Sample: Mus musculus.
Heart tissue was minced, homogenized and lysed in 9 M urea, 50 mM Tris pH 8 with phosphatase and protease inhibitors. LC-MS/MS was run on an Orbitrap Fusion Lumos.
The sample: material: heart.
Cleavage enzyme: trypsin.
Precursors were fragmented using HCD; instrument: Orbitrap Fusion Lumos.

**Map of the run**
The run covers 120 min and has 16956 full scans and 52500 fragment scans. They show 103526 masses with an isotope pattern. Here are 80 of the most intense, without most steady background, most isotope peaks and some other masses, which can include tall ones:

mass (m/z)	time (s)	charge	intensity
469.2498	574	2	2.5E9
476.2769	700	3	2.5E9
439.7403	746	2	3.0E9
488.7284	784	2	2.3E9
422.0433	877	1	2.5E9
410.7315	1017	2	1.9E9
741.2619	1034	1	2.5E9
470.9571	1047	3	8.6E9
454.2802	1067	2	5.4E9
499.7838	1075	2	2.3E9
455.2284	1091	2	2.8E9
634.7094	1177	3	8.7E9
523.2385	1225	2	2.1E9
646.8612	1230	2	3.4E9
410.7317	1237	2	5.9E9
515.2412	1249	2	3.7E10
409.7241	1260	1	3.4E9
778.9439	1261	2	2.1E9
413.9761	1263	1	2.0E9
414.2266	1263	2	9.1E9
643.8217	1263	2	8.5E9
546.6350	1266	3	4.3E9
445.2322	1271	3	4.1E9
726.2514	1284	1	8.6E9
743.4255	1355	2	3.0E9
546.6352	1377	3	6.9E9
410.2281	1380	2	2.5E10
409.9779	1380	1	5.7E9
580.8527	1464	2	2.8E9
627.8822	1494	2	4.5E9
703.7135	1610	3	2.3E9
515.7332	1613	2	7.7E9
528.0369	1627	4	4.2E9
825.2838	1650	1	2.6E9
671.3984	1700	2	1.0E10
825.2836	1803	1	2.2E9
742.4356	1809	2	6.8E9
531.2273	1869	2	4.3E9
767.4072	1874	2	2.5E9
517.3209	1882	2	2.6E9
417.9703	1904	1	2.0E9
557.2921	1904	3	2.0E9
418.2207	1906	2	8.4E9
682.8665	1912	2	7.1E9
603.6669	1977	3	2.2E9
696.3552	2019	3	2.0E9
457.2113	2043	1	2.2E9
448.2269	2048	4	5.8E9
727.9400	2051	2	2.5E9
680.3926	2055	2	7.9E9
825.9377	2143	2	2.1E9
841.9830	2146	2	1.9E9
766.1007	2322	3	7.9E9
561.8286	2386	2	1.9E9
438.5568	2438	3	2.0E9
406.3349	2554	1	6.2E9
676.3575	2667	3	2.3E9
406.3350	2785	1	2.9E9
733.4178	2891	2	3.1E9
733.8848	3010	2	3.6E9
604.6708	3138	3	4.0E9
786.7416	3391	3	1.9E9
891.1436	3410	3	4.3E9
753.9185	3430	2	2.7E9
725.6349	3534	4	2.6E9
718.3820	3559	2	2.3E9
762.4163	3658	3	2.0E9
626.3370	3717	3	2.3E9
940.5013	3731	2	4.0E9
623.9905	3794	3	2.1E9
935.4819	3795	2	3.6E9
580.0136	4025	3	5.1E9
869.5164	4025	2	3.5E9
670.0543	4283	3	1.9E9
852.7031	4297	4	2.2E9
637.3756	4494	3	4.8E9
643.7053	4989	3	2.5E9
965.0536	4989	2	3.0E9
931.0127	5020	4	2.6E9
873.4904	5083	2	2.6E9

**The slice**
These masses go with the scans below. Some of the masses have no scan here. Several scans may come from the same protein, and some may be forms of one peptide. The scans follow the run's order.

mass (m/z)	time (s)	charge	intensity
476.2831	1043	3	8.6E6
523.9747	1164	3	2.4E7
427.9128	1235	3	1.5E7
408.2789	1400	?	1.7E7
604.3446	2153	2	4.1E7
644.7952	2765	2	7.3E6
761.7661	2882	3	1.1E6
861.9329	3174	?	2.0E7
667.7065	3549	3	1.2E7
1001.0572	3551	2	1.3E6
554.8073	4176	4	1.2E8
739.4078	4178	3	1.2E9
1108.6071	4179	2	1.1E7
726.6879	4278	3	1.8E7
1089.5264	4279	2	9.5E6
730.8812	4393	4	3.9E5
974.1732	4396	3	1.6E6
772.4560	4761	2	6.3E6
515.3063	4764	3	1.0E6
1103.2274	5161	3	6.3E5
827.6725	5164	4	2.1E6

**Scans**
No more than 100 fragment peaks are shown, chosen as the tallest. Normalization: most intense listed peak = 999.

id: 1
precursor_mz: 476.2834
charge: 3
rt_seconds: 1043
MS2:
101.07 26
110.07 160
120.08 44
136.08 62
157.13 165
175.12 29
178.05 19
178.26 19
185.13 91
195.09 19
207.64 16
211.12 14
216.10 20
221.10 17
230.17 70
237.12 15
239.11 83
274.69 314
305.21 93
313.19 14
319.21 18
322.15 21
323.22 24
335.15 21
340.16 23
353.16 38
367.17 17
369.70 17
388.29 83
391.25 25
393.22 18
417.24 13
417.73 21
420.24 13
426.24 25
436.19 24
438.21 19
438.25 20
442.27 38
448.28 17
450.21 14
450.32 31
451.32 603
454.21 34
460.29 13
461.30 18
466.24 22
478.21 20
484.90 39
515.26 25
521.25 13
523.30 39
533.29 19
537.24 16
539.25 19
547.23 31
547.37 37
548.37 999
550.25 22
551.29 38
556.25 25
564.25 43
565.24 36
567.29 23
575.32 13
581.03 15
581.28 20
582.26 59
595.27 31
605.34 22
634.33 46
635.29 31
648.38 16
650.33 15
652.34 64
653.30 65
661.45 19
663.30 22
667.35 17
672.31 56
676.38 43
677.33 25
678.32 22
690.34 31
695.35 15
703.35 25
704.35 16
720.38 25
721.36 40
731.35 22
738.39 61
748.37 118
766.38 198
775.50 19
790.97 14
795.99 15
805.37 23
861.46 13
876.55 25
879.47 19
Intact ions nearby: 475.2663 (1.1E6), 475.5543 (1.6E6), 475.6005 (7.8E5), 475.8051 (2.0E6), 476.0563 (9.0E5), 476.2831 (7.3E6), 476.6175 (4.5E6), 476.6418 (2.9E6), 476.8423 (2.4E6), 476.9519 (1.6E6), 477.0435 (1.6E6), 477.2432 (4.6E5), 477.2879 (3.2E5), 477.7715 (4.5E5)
Peak assignments: 101.07 -> imm(Q) | 110.07 -> imm(H) | 157.13 -> a2 | 185.13 -> b2 | 211.12 -> int. TH-CO | 216.10 -> int. TN | 221.10 -> int. TH-H2O | 239.11 -> int. TH | 274.69 -> y2(2+) | 305.21 -> cleaved tag | 313.19 -> b3 | 322.15 -> int. THT-H2O | 335.15 -> int. HTN-H2O | 340.16 -> int. THT | 353.16 -> int. HTN | 367.17 -> int. QTH | 438.21 -> int. AQTH | 451.32 -> y1 | 454.21 -> int. THTN | 466.24 -> int. HTNI | 523.30 -> a5 | 533.29 -> b5-H2O | 548.37 -> y2 | 551.29 -> b5 | 634.33 -> b6-H2O | 648.38 -> y9-H2O(2+) | 652.34 -> b6 | 661.45 -> y3 | 738.39 -> a7 | 748.37 -> b7-H2O | 766.38 -> b7 | 775.50 -> y4 | 861.46 -> b8-H2O | 876.55 -> y5 | 879.47 -> b8
Proposed sequence: LAQTHTNIPK[TMTpro]
Chance of being right: 99%
From: Dipeptidase 1 (Dpep1, P31428)

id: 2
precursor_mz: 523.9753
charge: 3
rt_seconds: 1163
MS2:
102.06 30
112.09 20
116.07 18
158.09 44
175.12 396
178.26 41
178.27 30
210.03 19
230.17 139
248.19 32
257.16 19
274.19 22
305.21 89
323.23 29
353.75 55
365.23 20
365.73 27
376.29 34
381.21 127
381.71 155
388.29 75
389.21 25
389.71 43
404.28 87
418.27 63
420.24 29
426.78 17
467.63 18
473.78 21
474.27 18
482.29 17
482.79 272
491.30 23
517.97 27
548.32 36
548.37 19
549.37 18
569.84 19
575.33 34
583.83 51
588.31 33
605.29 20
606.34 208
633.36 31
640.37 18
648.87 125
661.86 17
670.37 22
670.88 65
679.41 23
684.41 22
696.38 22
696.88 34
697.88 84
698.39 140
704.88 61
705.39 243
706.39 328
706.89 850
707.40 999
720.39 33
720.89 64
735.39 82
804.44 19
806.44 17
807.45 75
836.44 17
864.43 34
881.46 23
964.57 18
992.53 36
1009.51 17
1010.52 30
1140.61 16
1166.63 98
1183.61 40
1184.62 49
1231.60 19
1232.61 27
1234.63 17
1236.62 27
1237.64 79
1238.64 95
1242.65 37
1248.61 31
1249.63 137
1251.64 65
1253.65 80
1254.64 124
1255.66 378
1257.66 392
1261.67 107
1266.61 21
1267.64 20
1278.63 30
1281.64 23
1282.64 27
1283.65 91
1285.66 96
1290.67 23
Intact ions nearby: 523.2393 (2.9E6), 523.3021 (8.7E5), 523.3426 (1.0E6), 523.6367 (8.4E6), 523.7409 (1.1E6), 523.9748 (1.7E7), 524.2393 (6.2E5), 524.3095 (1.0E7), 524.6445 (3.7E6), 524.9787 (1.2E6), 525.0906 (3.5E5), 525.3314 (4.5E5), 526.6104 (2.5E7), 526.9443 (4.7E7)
Peak assignments: 102.06 -> imm(E) | 112.09 -> imm(R-NH3) | 158.09 -> y1-NH3 | 175.12 -> y1 | 257.16 -> y2-NH3 | 274.19 -> y2 | 305.21 -> cleaved tag | 353.75 -> y3(2+) | 376.29 -> a1 | 404.28 -> b1 | 418.27 -> y4(2+) | 473.78 -> y5-H2O(2+) | 482.79 -> y5(2+) | 517.97 -> p-H2O(3+) | 606.34 -> b3 | 648.87 -> b6(2+) | 735.39 -> b4 | 864.43 -> b5 | 964.57 -> y5 | 1166.63 -> y7
Proposed sequence: [TMTpro]-VSDEEK[TMTpro]VR
Chance of being right: 99%
From: F-actin-capping protein subunit alpha-1 (Capza1, P47753)

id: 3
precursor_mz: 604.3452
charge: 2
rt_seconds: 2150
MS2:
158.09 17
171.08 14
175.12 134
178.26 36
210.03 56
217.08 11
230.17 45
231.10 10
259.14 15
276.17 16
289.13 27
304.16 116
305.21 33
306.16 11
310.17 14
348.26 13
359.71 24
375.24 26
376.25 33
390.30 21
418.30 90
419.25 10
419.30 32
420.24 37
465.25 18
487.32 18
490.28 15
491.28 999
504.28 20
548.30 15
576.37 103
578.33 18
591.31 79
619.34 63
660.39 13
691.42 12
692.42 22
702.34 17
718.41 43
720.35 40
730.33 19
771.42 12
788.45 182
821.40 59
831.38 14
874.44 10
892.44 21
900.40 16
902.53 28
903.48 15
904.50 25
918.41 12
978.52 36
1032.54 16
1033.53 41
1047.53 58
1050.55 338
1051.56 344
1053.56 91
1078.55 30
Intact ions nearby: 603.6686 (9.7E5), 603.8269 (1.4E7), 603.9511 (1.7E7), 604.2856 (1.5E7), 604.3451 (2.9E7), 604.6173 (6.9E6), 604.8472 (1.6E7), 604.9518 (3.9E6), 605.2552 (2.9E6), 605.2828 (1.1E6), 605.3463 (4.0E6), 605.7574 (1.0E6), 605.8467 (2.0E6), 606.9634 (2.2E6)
Peak assignments: 158.09 -> y1-NH3 | 175.12 -> y1 | 289.13 -> y2-NH3 | 305.21 -> cleaved tag | 306.16 -> y2 | 419.25 -> y3 | 420.24 -> b1 | 490.28 -> y4 | 548.30 -> b2 | 619.34 -> b3 | 660.39 -> y6 | 718.41 -> b4 | 788.45 -> y7 | 902.53 -> b6
Proposed sequence: [TMTpro]-DQAVAIMR
Chance of being right: 99%
From: Dipeptidase 1 (Dpep1, P31428)

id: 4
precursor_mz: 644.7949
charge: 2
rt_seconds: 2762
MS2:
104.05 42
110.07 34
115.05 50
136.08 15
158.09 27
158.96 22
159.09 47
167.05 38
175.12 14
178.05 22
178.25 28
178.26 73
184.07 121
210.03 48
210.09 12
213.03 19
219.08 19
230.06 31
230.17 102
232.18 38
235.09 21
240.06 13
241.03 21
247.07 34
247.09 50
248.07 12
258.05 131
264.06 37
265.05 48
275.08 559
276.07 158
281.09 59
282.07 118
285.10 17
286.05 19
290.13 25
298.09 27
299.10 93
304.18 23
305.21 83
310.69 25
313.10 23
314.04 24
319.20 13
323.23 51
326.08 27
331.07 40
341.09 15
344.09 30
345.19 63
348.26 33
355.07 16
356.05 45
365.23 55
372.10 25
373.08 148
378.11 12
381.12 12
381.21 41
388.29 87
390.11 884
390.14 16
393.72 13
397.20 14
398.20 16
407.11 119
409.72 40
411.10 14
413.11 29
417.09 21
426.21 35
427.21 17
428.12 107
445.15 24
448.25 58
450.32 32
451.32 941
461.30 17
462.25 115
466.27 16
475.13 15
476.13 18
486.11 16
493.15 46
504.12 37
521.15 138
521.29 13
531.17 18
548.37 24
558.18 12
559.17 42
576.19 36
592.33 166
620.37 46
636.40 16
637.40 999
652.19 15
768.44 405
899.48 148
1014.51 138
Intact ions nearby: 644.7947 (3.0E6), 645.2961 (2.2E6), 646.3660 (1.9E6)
Peak assignments: 104.05 -> imm(M) | 159.09 -> imm(W) | 219.08 -> int. DM-CO | 247.07 -> int. DM | 247.09 -> a2 | 248.07 -> int. C[Carbamidomethyl]D-CO | 258.05 -> b2-NH3 | 275.08 -> b2 | 276.07 -> int. C[Carbamidomethyl]D | 305.21 -> cleaved tag | 372.10 -> b3-H2O | 373.08 -> b3-NH3 | 378.11 -> int. DMM | 390.11 -> b3 | 407.11 -> int. C[Carbamidomethyl]DM | 451.32 -> y1 | 493.15 -> a4 | 504.12 -> b4-NH3 | 521.15 -> b4 | 620.37 -> y2-NH3 | 637.40 -> y2 | 652.19 -> b5 | 768.44 -> y3 | 899.48 -> y4 | 1014.51 -> y5
Proposed sequence: NC[Carbamidomethyl]DMMWK[TMTpro]
Chance of being right: 95%
From: Dihydropteridine reductase (Qdpr, Q8BVI4)

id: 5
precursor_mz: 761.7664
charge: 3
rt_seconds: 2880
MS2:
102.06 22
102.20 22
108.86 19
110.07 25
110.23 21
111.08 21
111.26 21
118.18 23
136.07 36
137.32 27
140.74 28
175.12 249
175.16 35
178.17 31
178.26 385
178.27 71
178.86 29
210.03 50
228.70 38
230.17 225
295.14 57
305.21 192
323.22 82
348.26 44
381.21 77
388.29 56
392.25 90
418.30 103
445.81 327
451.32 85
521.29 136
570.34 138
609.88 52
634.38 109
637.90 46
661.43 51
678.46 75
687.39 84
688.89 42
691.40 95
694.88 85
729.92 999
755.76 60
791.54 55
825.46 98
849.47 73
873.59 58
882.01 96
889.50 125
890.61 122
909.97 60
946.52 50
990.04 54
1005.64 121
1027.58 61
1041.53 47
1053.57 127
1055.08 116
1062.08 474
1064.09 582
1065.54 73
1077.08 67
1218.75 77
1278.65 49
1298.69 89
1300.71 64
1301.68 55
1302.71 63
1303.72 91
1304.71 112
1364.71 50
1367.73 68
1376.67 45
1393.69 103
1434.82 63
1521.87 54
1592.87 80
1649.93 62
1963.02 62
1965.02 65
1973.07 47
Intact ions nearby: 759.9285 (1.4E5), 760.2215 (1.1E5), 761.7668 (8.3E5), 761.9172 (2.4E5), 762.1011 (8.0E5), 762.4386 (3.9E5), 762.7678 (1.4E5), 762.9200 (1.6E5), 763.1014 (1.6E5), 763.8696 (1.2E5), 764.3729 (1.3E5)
Peak assignments: 102.06 -> imm(E) | 175.12 -> y1 | 305.21 -> cleaved tag | 392.25 -> b1 | 445.81 -> y5(2+) | 521.29 -> b2 | 609.88 -> y8(2+) | 634.38 -> b3 | 661.43 -> y3-NH3 | 678.46 -> y3 | 691.40 -> b4 | 755.76 -> p-H2O(3+) | 791.54 -> y4 | 825.46 -> y13(2+) | 849.47 -> b6 | 873.59 -> y5-NH3 | 882.01 -> y14(2+) | 890.61 -> y5 | 946.52 -> y15(2+) | 1005.64 -> y6 | 1055.08 -> b15(2+) | 1065.54 -> b8 | 1218.75 -> y8 | 1278.65 -> b10 | 1376.67 -> b11-NH3 | 1393.69 -> b11 | 1434.82 -> y10 | 1521.87 -> y11 | 1649.93 -> y13
Proposed sequence: [TMTpro]-SELGASSENVDVIAK[TMTpro]R
Chance of being right: 99%
From: Nondiscriminating glutamyl-tRNA synthetase EARS2, mitochondrial (Ears2, Q9CXJ1)

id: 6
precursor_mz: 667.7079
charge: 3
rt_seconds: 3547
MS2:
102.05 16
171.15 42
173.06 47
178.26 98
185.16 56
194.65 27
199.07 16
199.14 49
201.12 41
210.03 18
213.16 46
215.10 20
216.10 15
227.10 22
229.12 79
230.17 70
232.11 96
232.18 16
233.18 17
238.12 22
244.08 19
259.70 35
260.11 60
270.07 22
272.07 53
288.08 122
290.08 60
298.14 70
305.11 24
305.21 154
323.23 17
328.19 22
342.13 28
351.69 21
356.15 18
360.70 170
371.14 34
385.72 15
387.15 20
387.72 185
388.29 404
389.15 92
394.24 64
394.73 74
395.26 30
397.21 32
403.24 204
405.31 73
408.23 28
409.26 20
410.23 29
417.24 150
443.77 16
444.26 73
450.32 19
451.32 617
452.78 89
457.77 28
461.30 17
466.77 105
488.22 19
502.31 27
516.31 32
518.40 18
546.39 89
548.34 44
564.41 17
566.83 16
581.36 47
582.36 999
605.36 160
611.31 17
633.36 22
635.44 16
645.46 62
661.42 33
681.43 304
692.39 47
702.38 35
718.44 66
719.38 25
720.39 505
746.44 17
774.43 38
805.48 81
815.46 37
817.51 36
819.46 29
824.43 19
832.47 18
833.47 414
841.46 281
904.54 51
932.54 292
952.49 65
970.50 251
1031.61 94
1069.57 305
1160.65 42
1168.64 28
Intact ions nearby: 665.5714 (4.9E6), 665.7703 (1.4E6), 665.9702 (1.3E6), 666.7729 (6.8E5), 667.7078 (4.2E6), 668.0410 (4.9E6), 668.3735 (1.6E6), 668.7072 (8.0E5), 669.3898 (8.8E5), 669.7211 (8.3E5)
Peak assignments: 102.05 -> imm(E) | 171.15 -> int. VV-CO | 173.06 -> b2 | 185.16 -> int. LV-CO | 199.14 -> int. VV | 201.12 -> int. VE-CO | 213.16 -> int. LV | 229.12 -> int. VE | 232.11 -> int. C[Carbamidomethyl]V-CO | 260.11 -> int. C[Carbamidomethyl]V | 270.07 -> b3-H2O | 272.07 -> int. EC[Carbamidomethyl]-H2O | 288.08 -> b3 | 290.08 -> int. EC[Carbamidomethyl] | 305.21 -> cleaved tag | 328.19 -> int. VVE | 351.69 -> b4-H2O(2+) | 360.70 -> b4(2+) | 371.14 -> int. VEC[Carbamidomethyl]-H2O | 389.15 -> int. VEC[Carbamidomethyl] | 408.23 -> b5-H2O(2+) | 417.24 -> b5(2+) | 451.32 -> y1 | 457.77 -> b6-H2O(2+) | 466.77 -> b6(2+) | 488.22 -> int. VVEC[Carbamidomethyl] | 516.31 -> b7(2+) | 518.40 -> int. K[TMTpro]L-CO | 546.39 -> int. K[TMTpro]L | 548.34 -> int. DK[TMTpro] | 582.36 -> y2 | 605.36 -> int. GDK[TMTpro] | 645.46 -> int. K[TMTpro]LV | 661.42 -> int. DK[TMTpro]L | 681.43 -> y3 | 692.39 -> a4 | 702.38 -> b4-H2O | 718.44 -> int. GDK[TMTpro]L | 720.39 -> b4 | 805.48 -> a5 | 815.46 -> b5-H2O | 824.43 -> y4-NH3 | 833.47 -> b5 | 841.46 -> y4 | 904.54 -> a6 | 932.54 -> b6 | 952.49 -> y5-H2O | 970.50 -> y5 | 1031.61 -> b7 | 1069.57 -> y6 | 1160.65 -> b8 | 1168.64 -> y7
Proposed sequence: DGDK[TMTpro]LVVEC[Carbamidomethyl]VMK[TMTpro]
Chance of being right: 99%
From: Fatty acid-binding protein, adipocyte (Fabp4, P04117)

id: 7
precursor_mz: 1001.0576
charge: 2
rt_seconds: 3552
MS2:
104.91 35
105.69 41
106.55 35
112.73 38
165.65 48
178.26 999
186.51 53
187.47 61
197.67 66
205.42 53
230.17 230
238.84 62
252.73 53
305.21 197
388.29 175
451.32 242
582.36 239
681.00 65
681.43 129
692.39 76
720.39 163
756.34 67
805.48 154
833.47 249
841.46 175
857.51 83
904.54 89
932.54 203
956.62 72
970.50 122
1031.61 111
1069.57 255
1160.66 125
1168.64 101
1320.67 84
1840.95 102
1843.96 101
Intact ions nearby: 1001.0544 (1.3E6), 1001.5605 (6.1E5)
Same neutral mass as scan 6, in a different charge state and at about the same time. The peaks in common include that scan's b8, y1, y2, y3, y4, y5, y6 and y7.
Peak assignments: 305.21 -> cleaved tag | 451.32 -> y1 | 582.36 -> y2 | 681.43 -> y3 | 692.39 -> a4 | 720.39 -> b4 | 805.48 -> a5 | 833.47 -> b5 | 841.46 -> y4 | 857.51 -> y9(2+) | 904.54 -> a6 | 932.54 -> b6 | 970.50 -> y5 | 1031.61 -> b7 | 1069.57 -> y6 | 1160.66 -> b8 | 1168.64 -> y7 | 1320.67 -> b9
Proposed sequence: DGDK[TMTpro]LVVEC[Carbamidomethyl]VMK[TMTpro]
Chance of being right: 99%
From: Fatty acid-binding protein, adipocyte (Fabp4, P04117)

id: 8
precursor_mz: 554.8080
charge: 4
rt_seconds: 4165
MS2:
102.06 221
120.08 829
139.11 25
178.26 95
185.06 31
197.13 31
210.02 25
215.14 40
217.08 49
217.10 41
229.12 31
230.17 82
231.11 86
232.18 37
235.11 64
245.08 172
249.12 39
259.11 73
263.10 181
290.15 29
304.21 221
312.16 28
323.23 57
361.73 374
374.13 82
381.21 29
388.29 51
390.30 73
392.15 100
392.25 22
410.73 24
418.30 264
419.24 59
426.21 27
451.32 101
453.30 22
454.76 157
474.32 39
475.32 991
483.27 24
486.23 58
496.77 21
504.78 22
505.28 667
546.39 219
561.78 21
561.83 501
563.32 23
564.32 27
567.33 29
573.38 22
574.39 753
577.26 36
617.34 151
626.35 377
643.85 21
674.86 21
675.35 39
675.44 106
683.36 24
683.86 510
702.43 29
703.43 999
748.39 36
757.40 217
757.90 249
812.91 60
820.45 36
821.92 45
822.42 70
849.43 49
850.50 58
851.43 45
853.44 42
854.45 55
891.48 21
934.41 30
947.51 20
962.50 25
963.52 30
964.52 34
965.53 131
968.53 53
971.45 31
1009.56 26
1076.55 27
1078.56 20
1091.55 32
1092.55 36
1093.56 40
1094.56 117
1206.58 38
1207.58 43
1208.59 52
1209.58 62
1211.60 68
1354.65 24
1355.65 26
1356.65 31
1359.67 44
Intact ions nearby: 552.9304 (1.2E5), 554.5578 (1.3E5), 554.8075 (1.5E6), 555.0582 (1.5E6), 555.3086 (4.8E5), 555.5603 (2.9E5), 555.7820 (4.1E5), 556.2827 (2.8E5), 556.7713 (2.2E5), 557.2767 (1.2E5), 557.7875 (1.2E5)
Peak assignments: 102.06 -> imm(E) | 120.08 -> imm(F) | 197.13 -> int. IT-H2O | 215.14 -> int. IT | 217.08 -> int. DE-CO | 229.12 -> int. VE | 235.11 -> int. FD-CO | 245.08 -> int. DE | 263.10 -> int. FD | 304.21 -> y2(2+) | 361.73 -> y3(2+) | 374.13 -> int. EFD-H2O | 390.30 -> a1 | 392.15 -> int. EFD | 410.73 -> y4-NH3(2+) | 418.30 -> b1 | 419.24 -> y4(2+) | 451.32 -> y1 | 454.76 -> y5(2+) | 475.32 -> b2 | 496.77 -> y6-NH3(2+) | 505.28 -> y6(2+) | 546.39 -> a3 | 561.83 -> y7(2+) | 574.39 -> b3 | 617.34 -> y8-H2O(2+) | 626.35 -> y8(2+) | 674.86 -> y9-H2O(2+) | 675.44 -> a4 | 683.86 -> y9(2+) | 703.43 -> b4 | 748.39 -> y10-H2O(2+) | 757.40 -> y10(2+) | 757.90 -> y10(2+) iso1 | 812.91 -> y11-H2O(2+) | 820.45 -> y4-NH3 | 821.92 -> y11(2+) | 822.42 -> y11(2+) iso1 | 850.50 -> b5 | 891.48 -> y5-NH3 | 947.51 -> b6-H2O | 965.53 -> b6 | 1009.56 -> y6 | 1076.55 -> b7-H2O | 1094.56 -> b7
Proposed sequence: [TMTpro]-LGVEFDEITADDRK[TMTpro]
Chance of being right: 99%
From: Fatty acid-binding protein, adipocyte (Fabp4, P04117)

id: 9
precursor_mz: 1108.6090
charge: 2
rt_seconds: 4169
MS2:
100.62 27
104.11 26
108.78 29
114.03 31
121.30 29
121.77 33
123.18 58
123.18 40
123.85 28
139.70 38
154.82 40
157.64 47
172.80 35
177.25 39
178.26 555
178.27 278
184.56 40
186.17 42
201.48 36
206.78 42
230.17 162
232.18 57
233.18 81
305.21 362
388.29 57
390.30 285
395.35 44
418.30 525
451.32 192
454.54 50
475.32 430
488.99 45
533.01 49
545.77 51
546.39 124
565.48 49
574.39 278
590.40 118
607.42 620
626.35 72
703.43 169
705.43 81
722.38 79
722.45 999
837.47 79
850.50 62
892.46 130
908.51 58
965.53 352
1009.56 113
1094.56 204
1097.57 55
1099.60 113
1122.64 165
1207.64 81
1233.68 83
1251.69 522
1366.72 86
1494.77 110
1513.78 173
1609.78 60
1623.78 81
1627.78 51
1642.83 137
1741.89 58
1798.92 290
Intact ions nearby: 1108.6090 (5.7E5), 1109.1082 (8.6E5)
The same neutral mass as scan 8, in a different charge state and at about the same time. Recurring here: scan 8's b3, b4, b5, b6, b7, y1, y6 and y8(2+).
Peak assignments: 305.21 -> cleaved tag | 390.30 -> a1 | 418.30 -> b1 | 451.32 -> y1 | 475.32 -> b2 | 546.39 -> a3 | 574.39 -> b3 | 590.40 -> y2-NH3 | 607.42 -> y2 | 626.35 -> y8(2+) | 703.43 -> b4 | 705.43 -> y3-NH3 | 722.45 -> y3 | 837.47 -> y4 | 850.50 -> b5 | 908.51 -> y5 | 965.53 -> b6 | 1009.56 -> y6 | 1094.56 -> b7 | 1099.60 -> p-H2O(2+) | 1122.64 -> y7 | 1207.64 -> b8 | 1233.68 -> y8-H2O | 1251.69 -> y8 | 1366.72 -> y9 | 1494.77 -> b11 | 1513.78 -> y10 | 1609.78 -> b12 | 1642.83 -> y11 | 1741.89 -> y12 | 1798.92 -> y13
Proposed sequence: [TMTpro]-LGVEFDEITADDRK[TMTpro]
Chance of being right: 99%
From: Fatty acid-binding protein, adipocyte (Fabp4, P04117)

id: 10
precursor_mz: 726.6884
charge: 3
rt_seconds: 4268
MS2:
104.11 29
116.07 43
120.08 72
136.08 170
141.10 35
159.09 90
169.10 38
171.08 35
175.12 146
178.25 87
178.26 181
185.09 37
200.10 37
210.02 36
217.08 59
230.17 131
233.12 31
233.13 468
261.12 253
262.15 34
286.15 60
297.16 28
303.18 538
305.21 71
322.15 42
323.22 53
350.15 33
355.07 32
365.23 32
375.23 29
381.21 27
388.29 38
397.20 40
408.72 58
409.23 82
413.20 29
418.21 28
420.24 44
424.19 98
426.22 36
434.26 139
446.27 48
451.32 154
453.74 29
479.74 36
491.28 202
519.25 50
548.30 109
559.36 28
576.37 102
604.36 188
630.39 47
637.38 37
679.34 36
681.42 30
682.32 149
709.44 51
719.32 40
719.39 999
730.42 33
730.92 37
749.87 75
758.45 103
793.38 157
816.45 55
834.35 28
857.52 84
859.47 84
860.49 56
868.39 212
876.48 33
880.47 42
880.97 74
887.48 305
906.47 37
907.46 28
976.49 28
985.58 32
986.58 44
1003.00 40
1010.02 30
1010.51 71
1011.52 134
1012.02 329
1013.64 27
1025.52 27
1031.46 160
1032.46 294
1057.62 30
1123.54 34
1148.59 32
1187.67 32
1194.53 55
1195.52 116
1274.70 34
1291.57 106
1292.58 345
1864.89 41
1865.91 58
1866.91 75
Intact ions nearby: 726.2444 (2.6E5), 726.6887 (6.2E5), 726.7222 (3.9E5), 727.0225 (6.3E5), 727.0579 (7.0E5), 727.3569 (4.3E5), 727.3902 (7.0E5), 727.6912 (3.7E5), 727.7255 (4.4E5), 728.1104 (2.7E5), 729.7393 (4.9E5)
Peak assignments: 136.08 -> imm(Y) | 159.09 -> imm(W) | 175.12 -> y1 | 286.15 -> y2-NH3 | 303.18 -> y2 | 305.21 -> cleaved tag | 418.21 -> y3 | 424.19 -> int. PYY | 434.26 -> b1 | 491.28 -> b2 | 519.25 -> y4 | 576.37 -> a3 | 604.36 -> b3 | 682.32 -> y5 | 719.39 -> b4 | 816.45 -> b5 | 868.39 -> y6 | 887.48 -> b6 | 1031.46 -> y7 | 1194.53 -> y8 | 1291.57 -> y9
Proposed sequence: [TMTpro]-EGIDPAPYYWYTDQR
Chance of being right: 99%
From: Asparagine--tRNA ligase, cytoplasmic (Nars1, Q8BP47)

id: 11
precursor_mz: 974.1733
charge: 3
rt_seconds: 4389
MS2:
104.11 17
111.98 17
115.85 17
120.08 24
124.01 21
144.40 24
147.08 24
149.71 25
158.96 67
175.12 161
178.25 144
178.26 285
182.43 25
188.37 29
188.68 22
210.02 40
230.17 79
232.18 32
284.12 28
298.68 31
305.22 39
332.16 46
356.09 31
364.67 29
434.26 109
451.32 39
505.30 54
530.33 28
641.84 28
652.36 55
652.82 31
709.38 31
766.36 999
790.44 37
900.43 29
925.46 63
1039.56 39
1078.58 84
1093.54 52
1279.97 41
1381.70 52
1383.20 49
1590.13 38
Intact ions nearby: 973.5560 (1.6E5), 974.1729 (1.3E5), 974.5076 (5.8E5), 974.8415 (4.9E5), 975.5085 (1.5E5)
Peak assignments: 120.08 -> imm(F) | 175.12 -> y1 | 284.12 -> int. DPA | 305.22 -> cleaved tag | 332.16 -> int. PAY | 434.26 -> b1 | 505.30 -> b2 | 652.36 -> b3 | 709.38 -> b4 | 766.36 -> y6 | 790.44 -> int. QNK[TMTpro]D | 925.46 -> b6 | 1093.54 -> y9
Proposed sequence: [TMTpro]-EAFGSELQNK[TMTpro]DVLDPAYMER
Chance of being right: 90%
From: Nondiscriminating glutamyl-tRNA synthetase EARS2, mitochondrial (Ears2, Q9CXJ1)

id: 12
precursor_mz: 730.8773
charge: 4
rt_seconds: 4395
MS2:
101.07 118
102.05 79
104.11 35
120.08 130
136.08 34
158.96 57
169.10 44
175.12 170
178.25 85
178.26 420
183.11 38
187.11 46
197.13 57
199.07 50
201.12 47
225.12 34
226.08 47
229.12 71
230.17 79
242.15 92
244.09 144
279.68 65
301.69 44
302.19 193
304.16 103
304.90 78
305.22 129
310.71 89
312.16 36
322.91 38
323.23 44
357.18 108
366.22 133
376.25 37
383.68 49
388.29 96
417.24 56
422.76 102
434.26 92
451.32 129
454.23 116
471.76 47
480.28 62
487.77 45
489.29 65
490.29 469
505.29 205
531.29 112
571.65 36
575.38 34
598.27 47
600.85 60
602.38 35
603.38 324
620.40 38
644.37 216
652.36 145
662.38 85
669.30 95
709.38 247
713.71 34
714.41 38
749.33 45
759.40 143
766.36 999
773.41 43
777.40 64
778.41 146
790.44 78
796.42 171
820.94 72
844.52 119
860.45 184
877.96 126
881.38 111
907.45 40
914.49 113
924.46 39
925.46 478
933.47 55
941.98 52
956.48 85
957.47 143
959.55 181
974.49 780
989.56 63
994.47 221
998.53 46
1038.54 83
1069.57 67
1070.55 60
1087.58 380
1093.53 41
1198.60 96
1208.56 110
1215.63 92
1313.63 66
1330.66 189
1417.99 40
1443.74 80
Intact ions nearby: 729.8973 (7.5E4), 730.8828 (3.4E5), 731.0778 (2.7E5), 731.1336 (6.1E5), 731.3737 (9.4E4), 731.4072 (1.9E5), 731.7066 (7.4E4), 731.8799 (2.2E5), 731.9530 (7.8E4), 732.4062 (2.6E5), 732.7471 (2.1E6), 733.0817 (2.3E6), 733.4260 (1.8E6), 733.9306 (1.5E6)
Same neutral mass as scan 11, at another charge and at about the same time. Recurring here: scan 11's b1, b2, b3, b4, b6, y1, y6 and y9.
Peak assignments: 101.07 -> imm(Q) | 102.05 -> imm(E) | 120.08 -> imm(F) | 136.08 -> imm(Y) | 175.12 -> y1 | 304.16 -> y2 | 305.22 -> cleaved tag | 383.68 -> y6(2+) | 434.26 -> b1 | 505.29 -> b2 | 598.27 -> y4 | 652.36 -> b3 | 662.38 -> int. NK[TMTpro]D | 669.30 -> y5 | 709.38 -> b4 | 749.33 -> y6-NH3 | 766.36 -> y6 | 778.41 -> b5-H2O | 790.44 -> int. QNK[TMTpro]D | 796.42 -> b5 | 820.94 -> y11(2+) | 877.96 -> y12(2+) | 881.38 -> y7 | 907.45 -> b6-H2O | 914.49 -> b11(2+) | 925.46 -> b6 | 933.47 -> y13-NH3(2+) | 941.98 -> y13(2+) | 994.47 -> y8 | 998.53 -> y14(2+) | 1038.54 -> b7 | 1069.57 -> b14-NH3(2+) | 1093.53 -> y9 | 1208.56 -> y10
Proposed sequence: [TMTpro]-EAFGSELQNK[TMTpro]DVLDPAYMER
Chance of being right: 90%
From: Nondiscriminating glutamyl-tRNA synthetase EARS2, mitochondrial (Ears2, Q9CXJ1)

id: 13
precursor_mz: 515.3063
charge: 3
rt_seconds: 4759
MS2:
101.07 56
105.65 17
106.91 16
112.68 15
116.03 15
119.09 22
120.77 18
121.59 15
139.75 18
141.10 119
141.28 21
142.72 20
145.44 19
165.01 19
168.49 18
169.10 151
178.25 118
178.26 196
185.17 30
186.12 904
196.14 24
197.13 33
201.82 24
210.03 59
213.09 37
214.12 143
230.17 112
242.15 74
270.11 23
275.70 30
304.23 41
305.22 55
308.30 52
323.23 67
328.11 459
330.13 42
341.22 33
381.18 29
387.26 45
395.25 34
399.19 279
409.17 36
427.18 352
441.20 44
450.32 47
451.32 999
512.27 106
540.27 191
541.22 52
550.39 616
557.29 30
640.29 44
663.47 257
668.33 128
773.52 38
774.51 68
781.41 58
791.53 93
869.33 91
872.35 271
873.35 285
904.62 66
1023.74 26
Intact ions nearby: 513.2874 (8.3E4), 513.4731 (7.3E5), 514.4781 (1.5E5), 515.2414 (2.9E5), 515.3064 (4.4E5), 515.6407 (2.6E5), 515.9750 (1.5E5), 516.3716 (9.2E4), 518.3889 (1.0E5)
Peak assignments: 101.07 -> imm(Q) | 186.12 -> a2 | 197.13 -> int. VP | 213.09 -> int. PD | 214.12 -> b2 | 242.15 -> int. LQ | 275.70 -> y2(2+) | 305.22 -> cleaved tag | 328.11 -> int. PDD | 330.13 -> int. DDV | 341.22 -> int. VLQ | 409.17 -> b4-NH3 | 427.18 -> int. VPDD | 451.32 -> y1 | 540.27 -> int. PDDVL | 541.22 -> b5 | 550.39 -> y2 | 640.29 -> b6 | 663.47 -> y3 | 668.33 -> int. PDDVLQ | 773.52 -> y4-H2O | 774.51 -> y4-NH3 | 791.53 -> y4 | 904.62 -> y5
Proposed sequence: NVPDDVLQLVK[TMTpro]
Chance of being right: 99%
From: Dipeptidase 1 (Dpep1, P31428)

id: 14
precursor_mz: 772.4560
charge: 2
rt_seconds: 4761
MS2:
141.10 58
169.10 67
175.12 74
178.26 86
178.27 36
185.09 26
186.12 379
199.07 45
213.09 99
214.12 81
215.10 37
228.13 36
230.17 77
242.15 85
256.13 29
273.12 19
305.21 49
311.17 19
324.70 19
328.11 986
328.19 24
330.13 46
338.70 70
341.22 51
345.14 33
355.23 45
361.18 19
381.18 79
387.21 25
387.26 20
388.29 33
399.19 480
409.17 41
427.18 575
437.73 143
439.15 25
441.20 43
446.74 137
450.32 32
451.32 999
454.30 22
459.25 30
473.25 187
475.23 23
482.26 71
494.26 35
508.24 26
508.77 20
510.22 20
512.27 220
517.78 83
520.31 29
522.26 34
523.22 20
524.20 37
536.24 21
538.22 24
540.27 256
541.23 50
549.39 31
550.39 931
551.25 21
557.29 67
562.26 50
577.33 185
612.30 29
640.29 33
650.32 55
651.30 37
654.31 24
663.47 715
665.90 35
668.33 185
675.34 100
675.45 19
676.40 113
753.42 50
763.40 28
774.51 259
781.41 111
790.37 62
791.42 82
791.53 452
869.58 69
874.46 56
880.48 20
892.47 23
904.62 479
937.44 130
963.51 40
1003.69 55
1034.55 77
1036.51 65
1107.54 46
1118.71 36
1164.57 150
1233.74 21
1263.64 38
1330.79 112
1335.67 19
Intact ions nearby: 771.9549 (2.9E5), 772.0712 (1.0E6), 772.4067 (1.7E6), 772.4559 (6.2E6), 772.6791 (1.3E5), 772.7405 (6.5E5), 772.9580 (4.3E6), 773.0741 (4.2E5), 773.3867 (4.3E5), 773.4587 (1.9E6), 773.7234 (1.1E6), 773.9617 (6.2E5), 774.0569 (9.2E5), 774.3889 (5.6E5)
The same neutral mass as scan 13, at another charge and at about the same time. Shared peaks include scan 13's b2, b5, b6, y1, y2, y3, y4 and y5.
Peak assignments: 185.09 -> int. PD-CO | 186.12 -> a2 | 213.09 -> int. PD | 214.12 -> b2 | 215.10 -> int. DV | 242.15 -> int. LQ | 305.21 -> cleaved tag | 311.17 -> b3 | 328.11 -> int. PDD | 328.19 -> int. DVL | 330.13 -> int. DDV | 341.22 -> int. VLQ | 355.23 -> int. LQL | 409.17 -> b4-NH3 | 427.18 -> int. VPDD | 451.32 -> y1 | 454.30 -> int. VLQL | 523.22 -> b5-H2O | 524.20 -> b5-NH3 | 540.27 -> int. PDDVL | 541.23 -> b5 | 550.39 -> y2 | 612.30 -> a6 | 640.29 -> b6 | 663.47 -> y3 | 665.90 -> y9(2+) | 668.33 -> int. PDDVLQ | 774.51 -> y4-NH3 | 791.53 -> y4 | 904.62 -> y5 | 1003.69 -> y6 | 1118.71 -> y7 | 1233.74 -> y8 | 1330.79 -> y9
Proposed sequence: NVPDDVLQLVK[TMTpro]
Chance of being right: 99%
From: Dipeptidase 1 (Dpep1, P31428)

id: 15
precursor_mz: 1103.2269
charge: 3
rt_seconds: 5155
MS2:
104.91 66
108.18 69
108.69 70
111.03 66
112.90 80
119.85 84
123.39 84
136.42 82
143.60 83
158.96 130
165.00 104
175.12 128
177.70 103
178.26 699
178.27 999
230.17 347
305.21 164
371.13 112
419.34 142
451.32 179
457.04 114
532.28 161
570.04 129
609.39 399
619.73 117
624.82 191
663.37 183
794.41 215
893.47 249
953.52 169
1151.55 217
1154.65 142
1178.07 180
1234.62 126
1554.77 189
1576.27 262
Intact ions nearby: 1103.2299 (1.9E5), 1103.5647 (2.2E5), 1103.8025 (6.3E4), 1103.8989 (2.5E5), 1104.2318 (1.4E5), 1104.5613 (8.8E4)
Peak assignments: 305.21 -> cleaved tag | 451.32 -> y1 | 609.39 -> y3 | 663.37 -> b4 | 794.41 -> b5 | 893.47 -> b6 | 953.52 -> y7 | 1151.55 -> y19(2+) | 1178.07 -> b19(2+)
Proposed sequence: [TMTpro]-GTAEMVLAELYVSDREGNDATGDGTK[TMTpro]
Chance of being right: 90%
From: Asparagine--tRNA ligase, cytoplasmic (Nars1, Q8BP47)

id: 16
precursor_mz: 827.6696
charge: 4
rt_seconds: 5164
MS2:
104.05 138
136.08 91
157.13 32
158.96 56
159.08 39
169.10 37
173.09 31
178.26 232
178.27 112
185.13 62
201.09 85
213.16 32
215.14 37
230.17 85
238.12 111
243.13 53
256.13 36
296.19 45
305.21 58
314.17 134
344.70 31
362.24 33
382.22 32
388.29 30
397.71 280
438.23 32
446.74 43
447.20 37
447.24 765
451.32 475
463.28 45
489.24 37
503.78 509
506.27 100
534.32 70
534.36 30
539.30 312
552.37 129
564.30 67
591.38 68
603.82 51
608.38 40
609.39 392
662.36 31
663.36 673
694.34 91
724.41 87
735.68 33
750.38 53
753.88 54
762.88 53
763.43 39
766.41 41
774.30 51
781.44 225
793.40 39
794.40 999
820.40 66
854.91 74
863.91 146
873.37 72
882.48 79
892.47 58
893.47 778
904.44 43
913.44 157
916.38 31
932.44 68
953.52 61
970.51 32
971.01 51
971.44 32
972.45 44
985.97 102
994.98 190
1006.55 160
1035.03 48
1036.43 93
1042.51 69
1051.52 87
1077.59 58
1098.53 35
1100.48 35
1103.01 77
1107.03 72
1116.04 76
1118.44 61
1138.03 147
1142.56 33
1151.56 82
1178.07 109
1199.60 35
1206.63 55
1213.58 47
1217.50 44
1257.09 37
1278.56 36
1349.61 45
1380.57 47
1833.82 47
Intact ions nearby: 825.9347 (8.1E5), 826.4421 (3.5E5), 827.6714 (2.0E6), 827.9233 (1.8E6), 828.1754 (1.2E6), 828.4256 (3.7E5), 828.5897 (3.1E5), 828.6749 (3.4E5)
Same neutral mass as scan 15, in a different charge state and at about the same time. The peaks in common include that scan's b4, b5, b6, b19(2+), y1, y3, y7 and y19(2+).
Peak assignments: 104.05 -> imm(M) | 136.08 -> imm(Y) | 157.13 -> int. LA-CO | 159.08 -> int. TG | 173.09 -> int. TA | 185.13 -> int. LA | 201.09 -> int. AE | 213.16 -> int. VL | 215.14 -> int. EL-CO | 243.13 -> int. EL | 296.19 -> y3-H2O(2+) | 305.21 -> cleaved tag | 314.17 -> int. LAE | 362.24 -> b1 | 382.22 -> y5-H2O(2+) | 451.32 -> y1 | 463.28 -> b2 | 534.32 -> b3 | 534.36 -> y2-H2O | 552.37 -> y2 | 591.38 -> y3-H2O | 609.39 -> y3 | 663.36 -> b4 | 694.34 -> y23(4+) | 724.41 -> y4 | 753.88 -> y12-H2O(2+) | 762.88 -> y12(2+) | 763.43 -> y5-H2O | 766.41 -> a5 | 781.44 -> y5 | 794.40 -> b5 | 820.40 -> y13(2+) | 854.91 -> y14-H2O(2+) | 863.91 -> y14(2+) | 882.48 -> y6 | 893.47 -> b6 | 904.44 -> y15-H2O(2+) | 913.44 -> y15(2+) | 953.52 -> y7 | 970.51 -> b15(2+) | 971.01 -> b15(2+) iso1 | 985.97 -> y16-H2O(2+) | 994.98 -> y16(2+) | 1006.55 -> b7 | 1035.03 -> b16(2+) | 1042.51 -> y17-H2O(2+) | 1051.52 -> y17(2+) | 1077.59 -> b8 | 1107.03 -> y18-H2O(2+) | 1116.04 -> y18(2+) | 1142.56 -> y19-H2O(2+) | 1151.56 -> y19(2+) | 1178.07 -> b19(2+) | 1206.63 -> b9 | 1213.58 -> b20(2+)
Proposed sequence: [TMTpro]-GTAEMVLAELYVSDREGNDATGDGTK[TMTpro]
Chance of being right: 99%
From: Asparagine--tRNA ligase, cytoplasmic (Nars1, Q8BP47)

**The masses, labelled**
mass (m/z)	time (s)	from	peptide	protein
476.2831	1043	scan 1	LAQTHTNIPK[TMTpro]	Dpep1
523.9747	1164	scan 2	[TMTpro]-VSDEEK[TMTpro]VR	Capza1
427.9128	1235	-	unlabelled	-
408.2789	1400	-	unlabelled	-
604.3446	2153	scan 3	[TMTpro]-DQAVAIMR	Dpep1
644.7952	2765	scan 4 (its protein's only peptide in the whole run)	NC[Carbamidomethyl]DMMWK[TMTpro]	Qdpr (rests on one peptide)
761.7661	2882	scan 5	[TMTpro]-SELGASSENVDVIAK[TMTpro]R	Ears2
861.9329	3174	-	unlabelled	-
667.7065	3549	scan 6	DGDK[TMTpro]LVVEC[Carbamidomethyl]VMK[TMTpro]	Fabp4
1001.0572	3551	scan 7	DGDK[TMTpro]LVVEC[Carbamidomethyl]VMK[TMTpro]	Fabp4
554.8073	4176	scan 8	[TMTpro]-LGVEFDEITADDRK[TMTpro]	Fabp4
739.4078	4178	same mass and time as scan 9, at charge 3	[TMTpro]-LGVEFDEITADDRK[TMTpro]	Fabp4
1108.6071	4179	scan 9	[TMTpro]-LGVEFDEITADDRK[TMTpro]	Fabp4
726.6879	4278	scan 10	[TMTpro]-EGIDPAPYYWYTDQR	Nars1
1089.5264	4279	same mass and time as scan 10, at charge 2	[TMTpro]-EGIDPAPYYWYTDQR	Nars1
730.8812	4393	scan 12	[TMTpro]-EAFGSELQNK[TMTpro]DVLDPAYMER	Ears2
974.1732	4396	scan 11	[TMTpro]-EAFGSELQNK[TMTpro]DVLDPAYMER	Ears2
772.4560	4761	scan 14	NVPDDVLQLVK[TMTpro]	Dpep1
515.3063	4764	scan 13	NVPDDVLQLVK[TMTpro]	Dpep1
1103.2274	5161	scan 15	[TMTpro]-GTAEMVLAELYVSDREGNDATGDGTK[TMTpro]	Nars1
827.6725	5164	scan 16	[TMTpro]-GTAEMVLAELYVSDREGNDATGDGTK[TMTpro]	Nars1

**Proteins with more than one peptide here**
- Scans 1, 3, 13 and 14: 3 peptides of Dipeptidase 1 (Dpep1, P31428). These scans cover residues 21-28, 61-70 and 247-257 of its 410 residues.
- Scans 5, 11 and 12: 2 peptides of Nondiscriminating glutamyl-tRNA synthetase EARS2, mitochondrial (Ears2, Q9CXJ1). These scans cover residues 382-401 and 433-448 of its 523 residues.
- Scans 6, 7, 8 and 9: 2 peptides of Fatty acid-binding protein, adipocyte (Fabp4, P04117). These scans cover residues 67-80 and 110-121 of its 132 residues.
- Scans 10, 15 and 16: 2 peptides of Asparagine--tRNA ligase, cytoplasmic (Nars1, Q8BP47). These scans cover residues 8-33 and 503-517 of its 559 residues.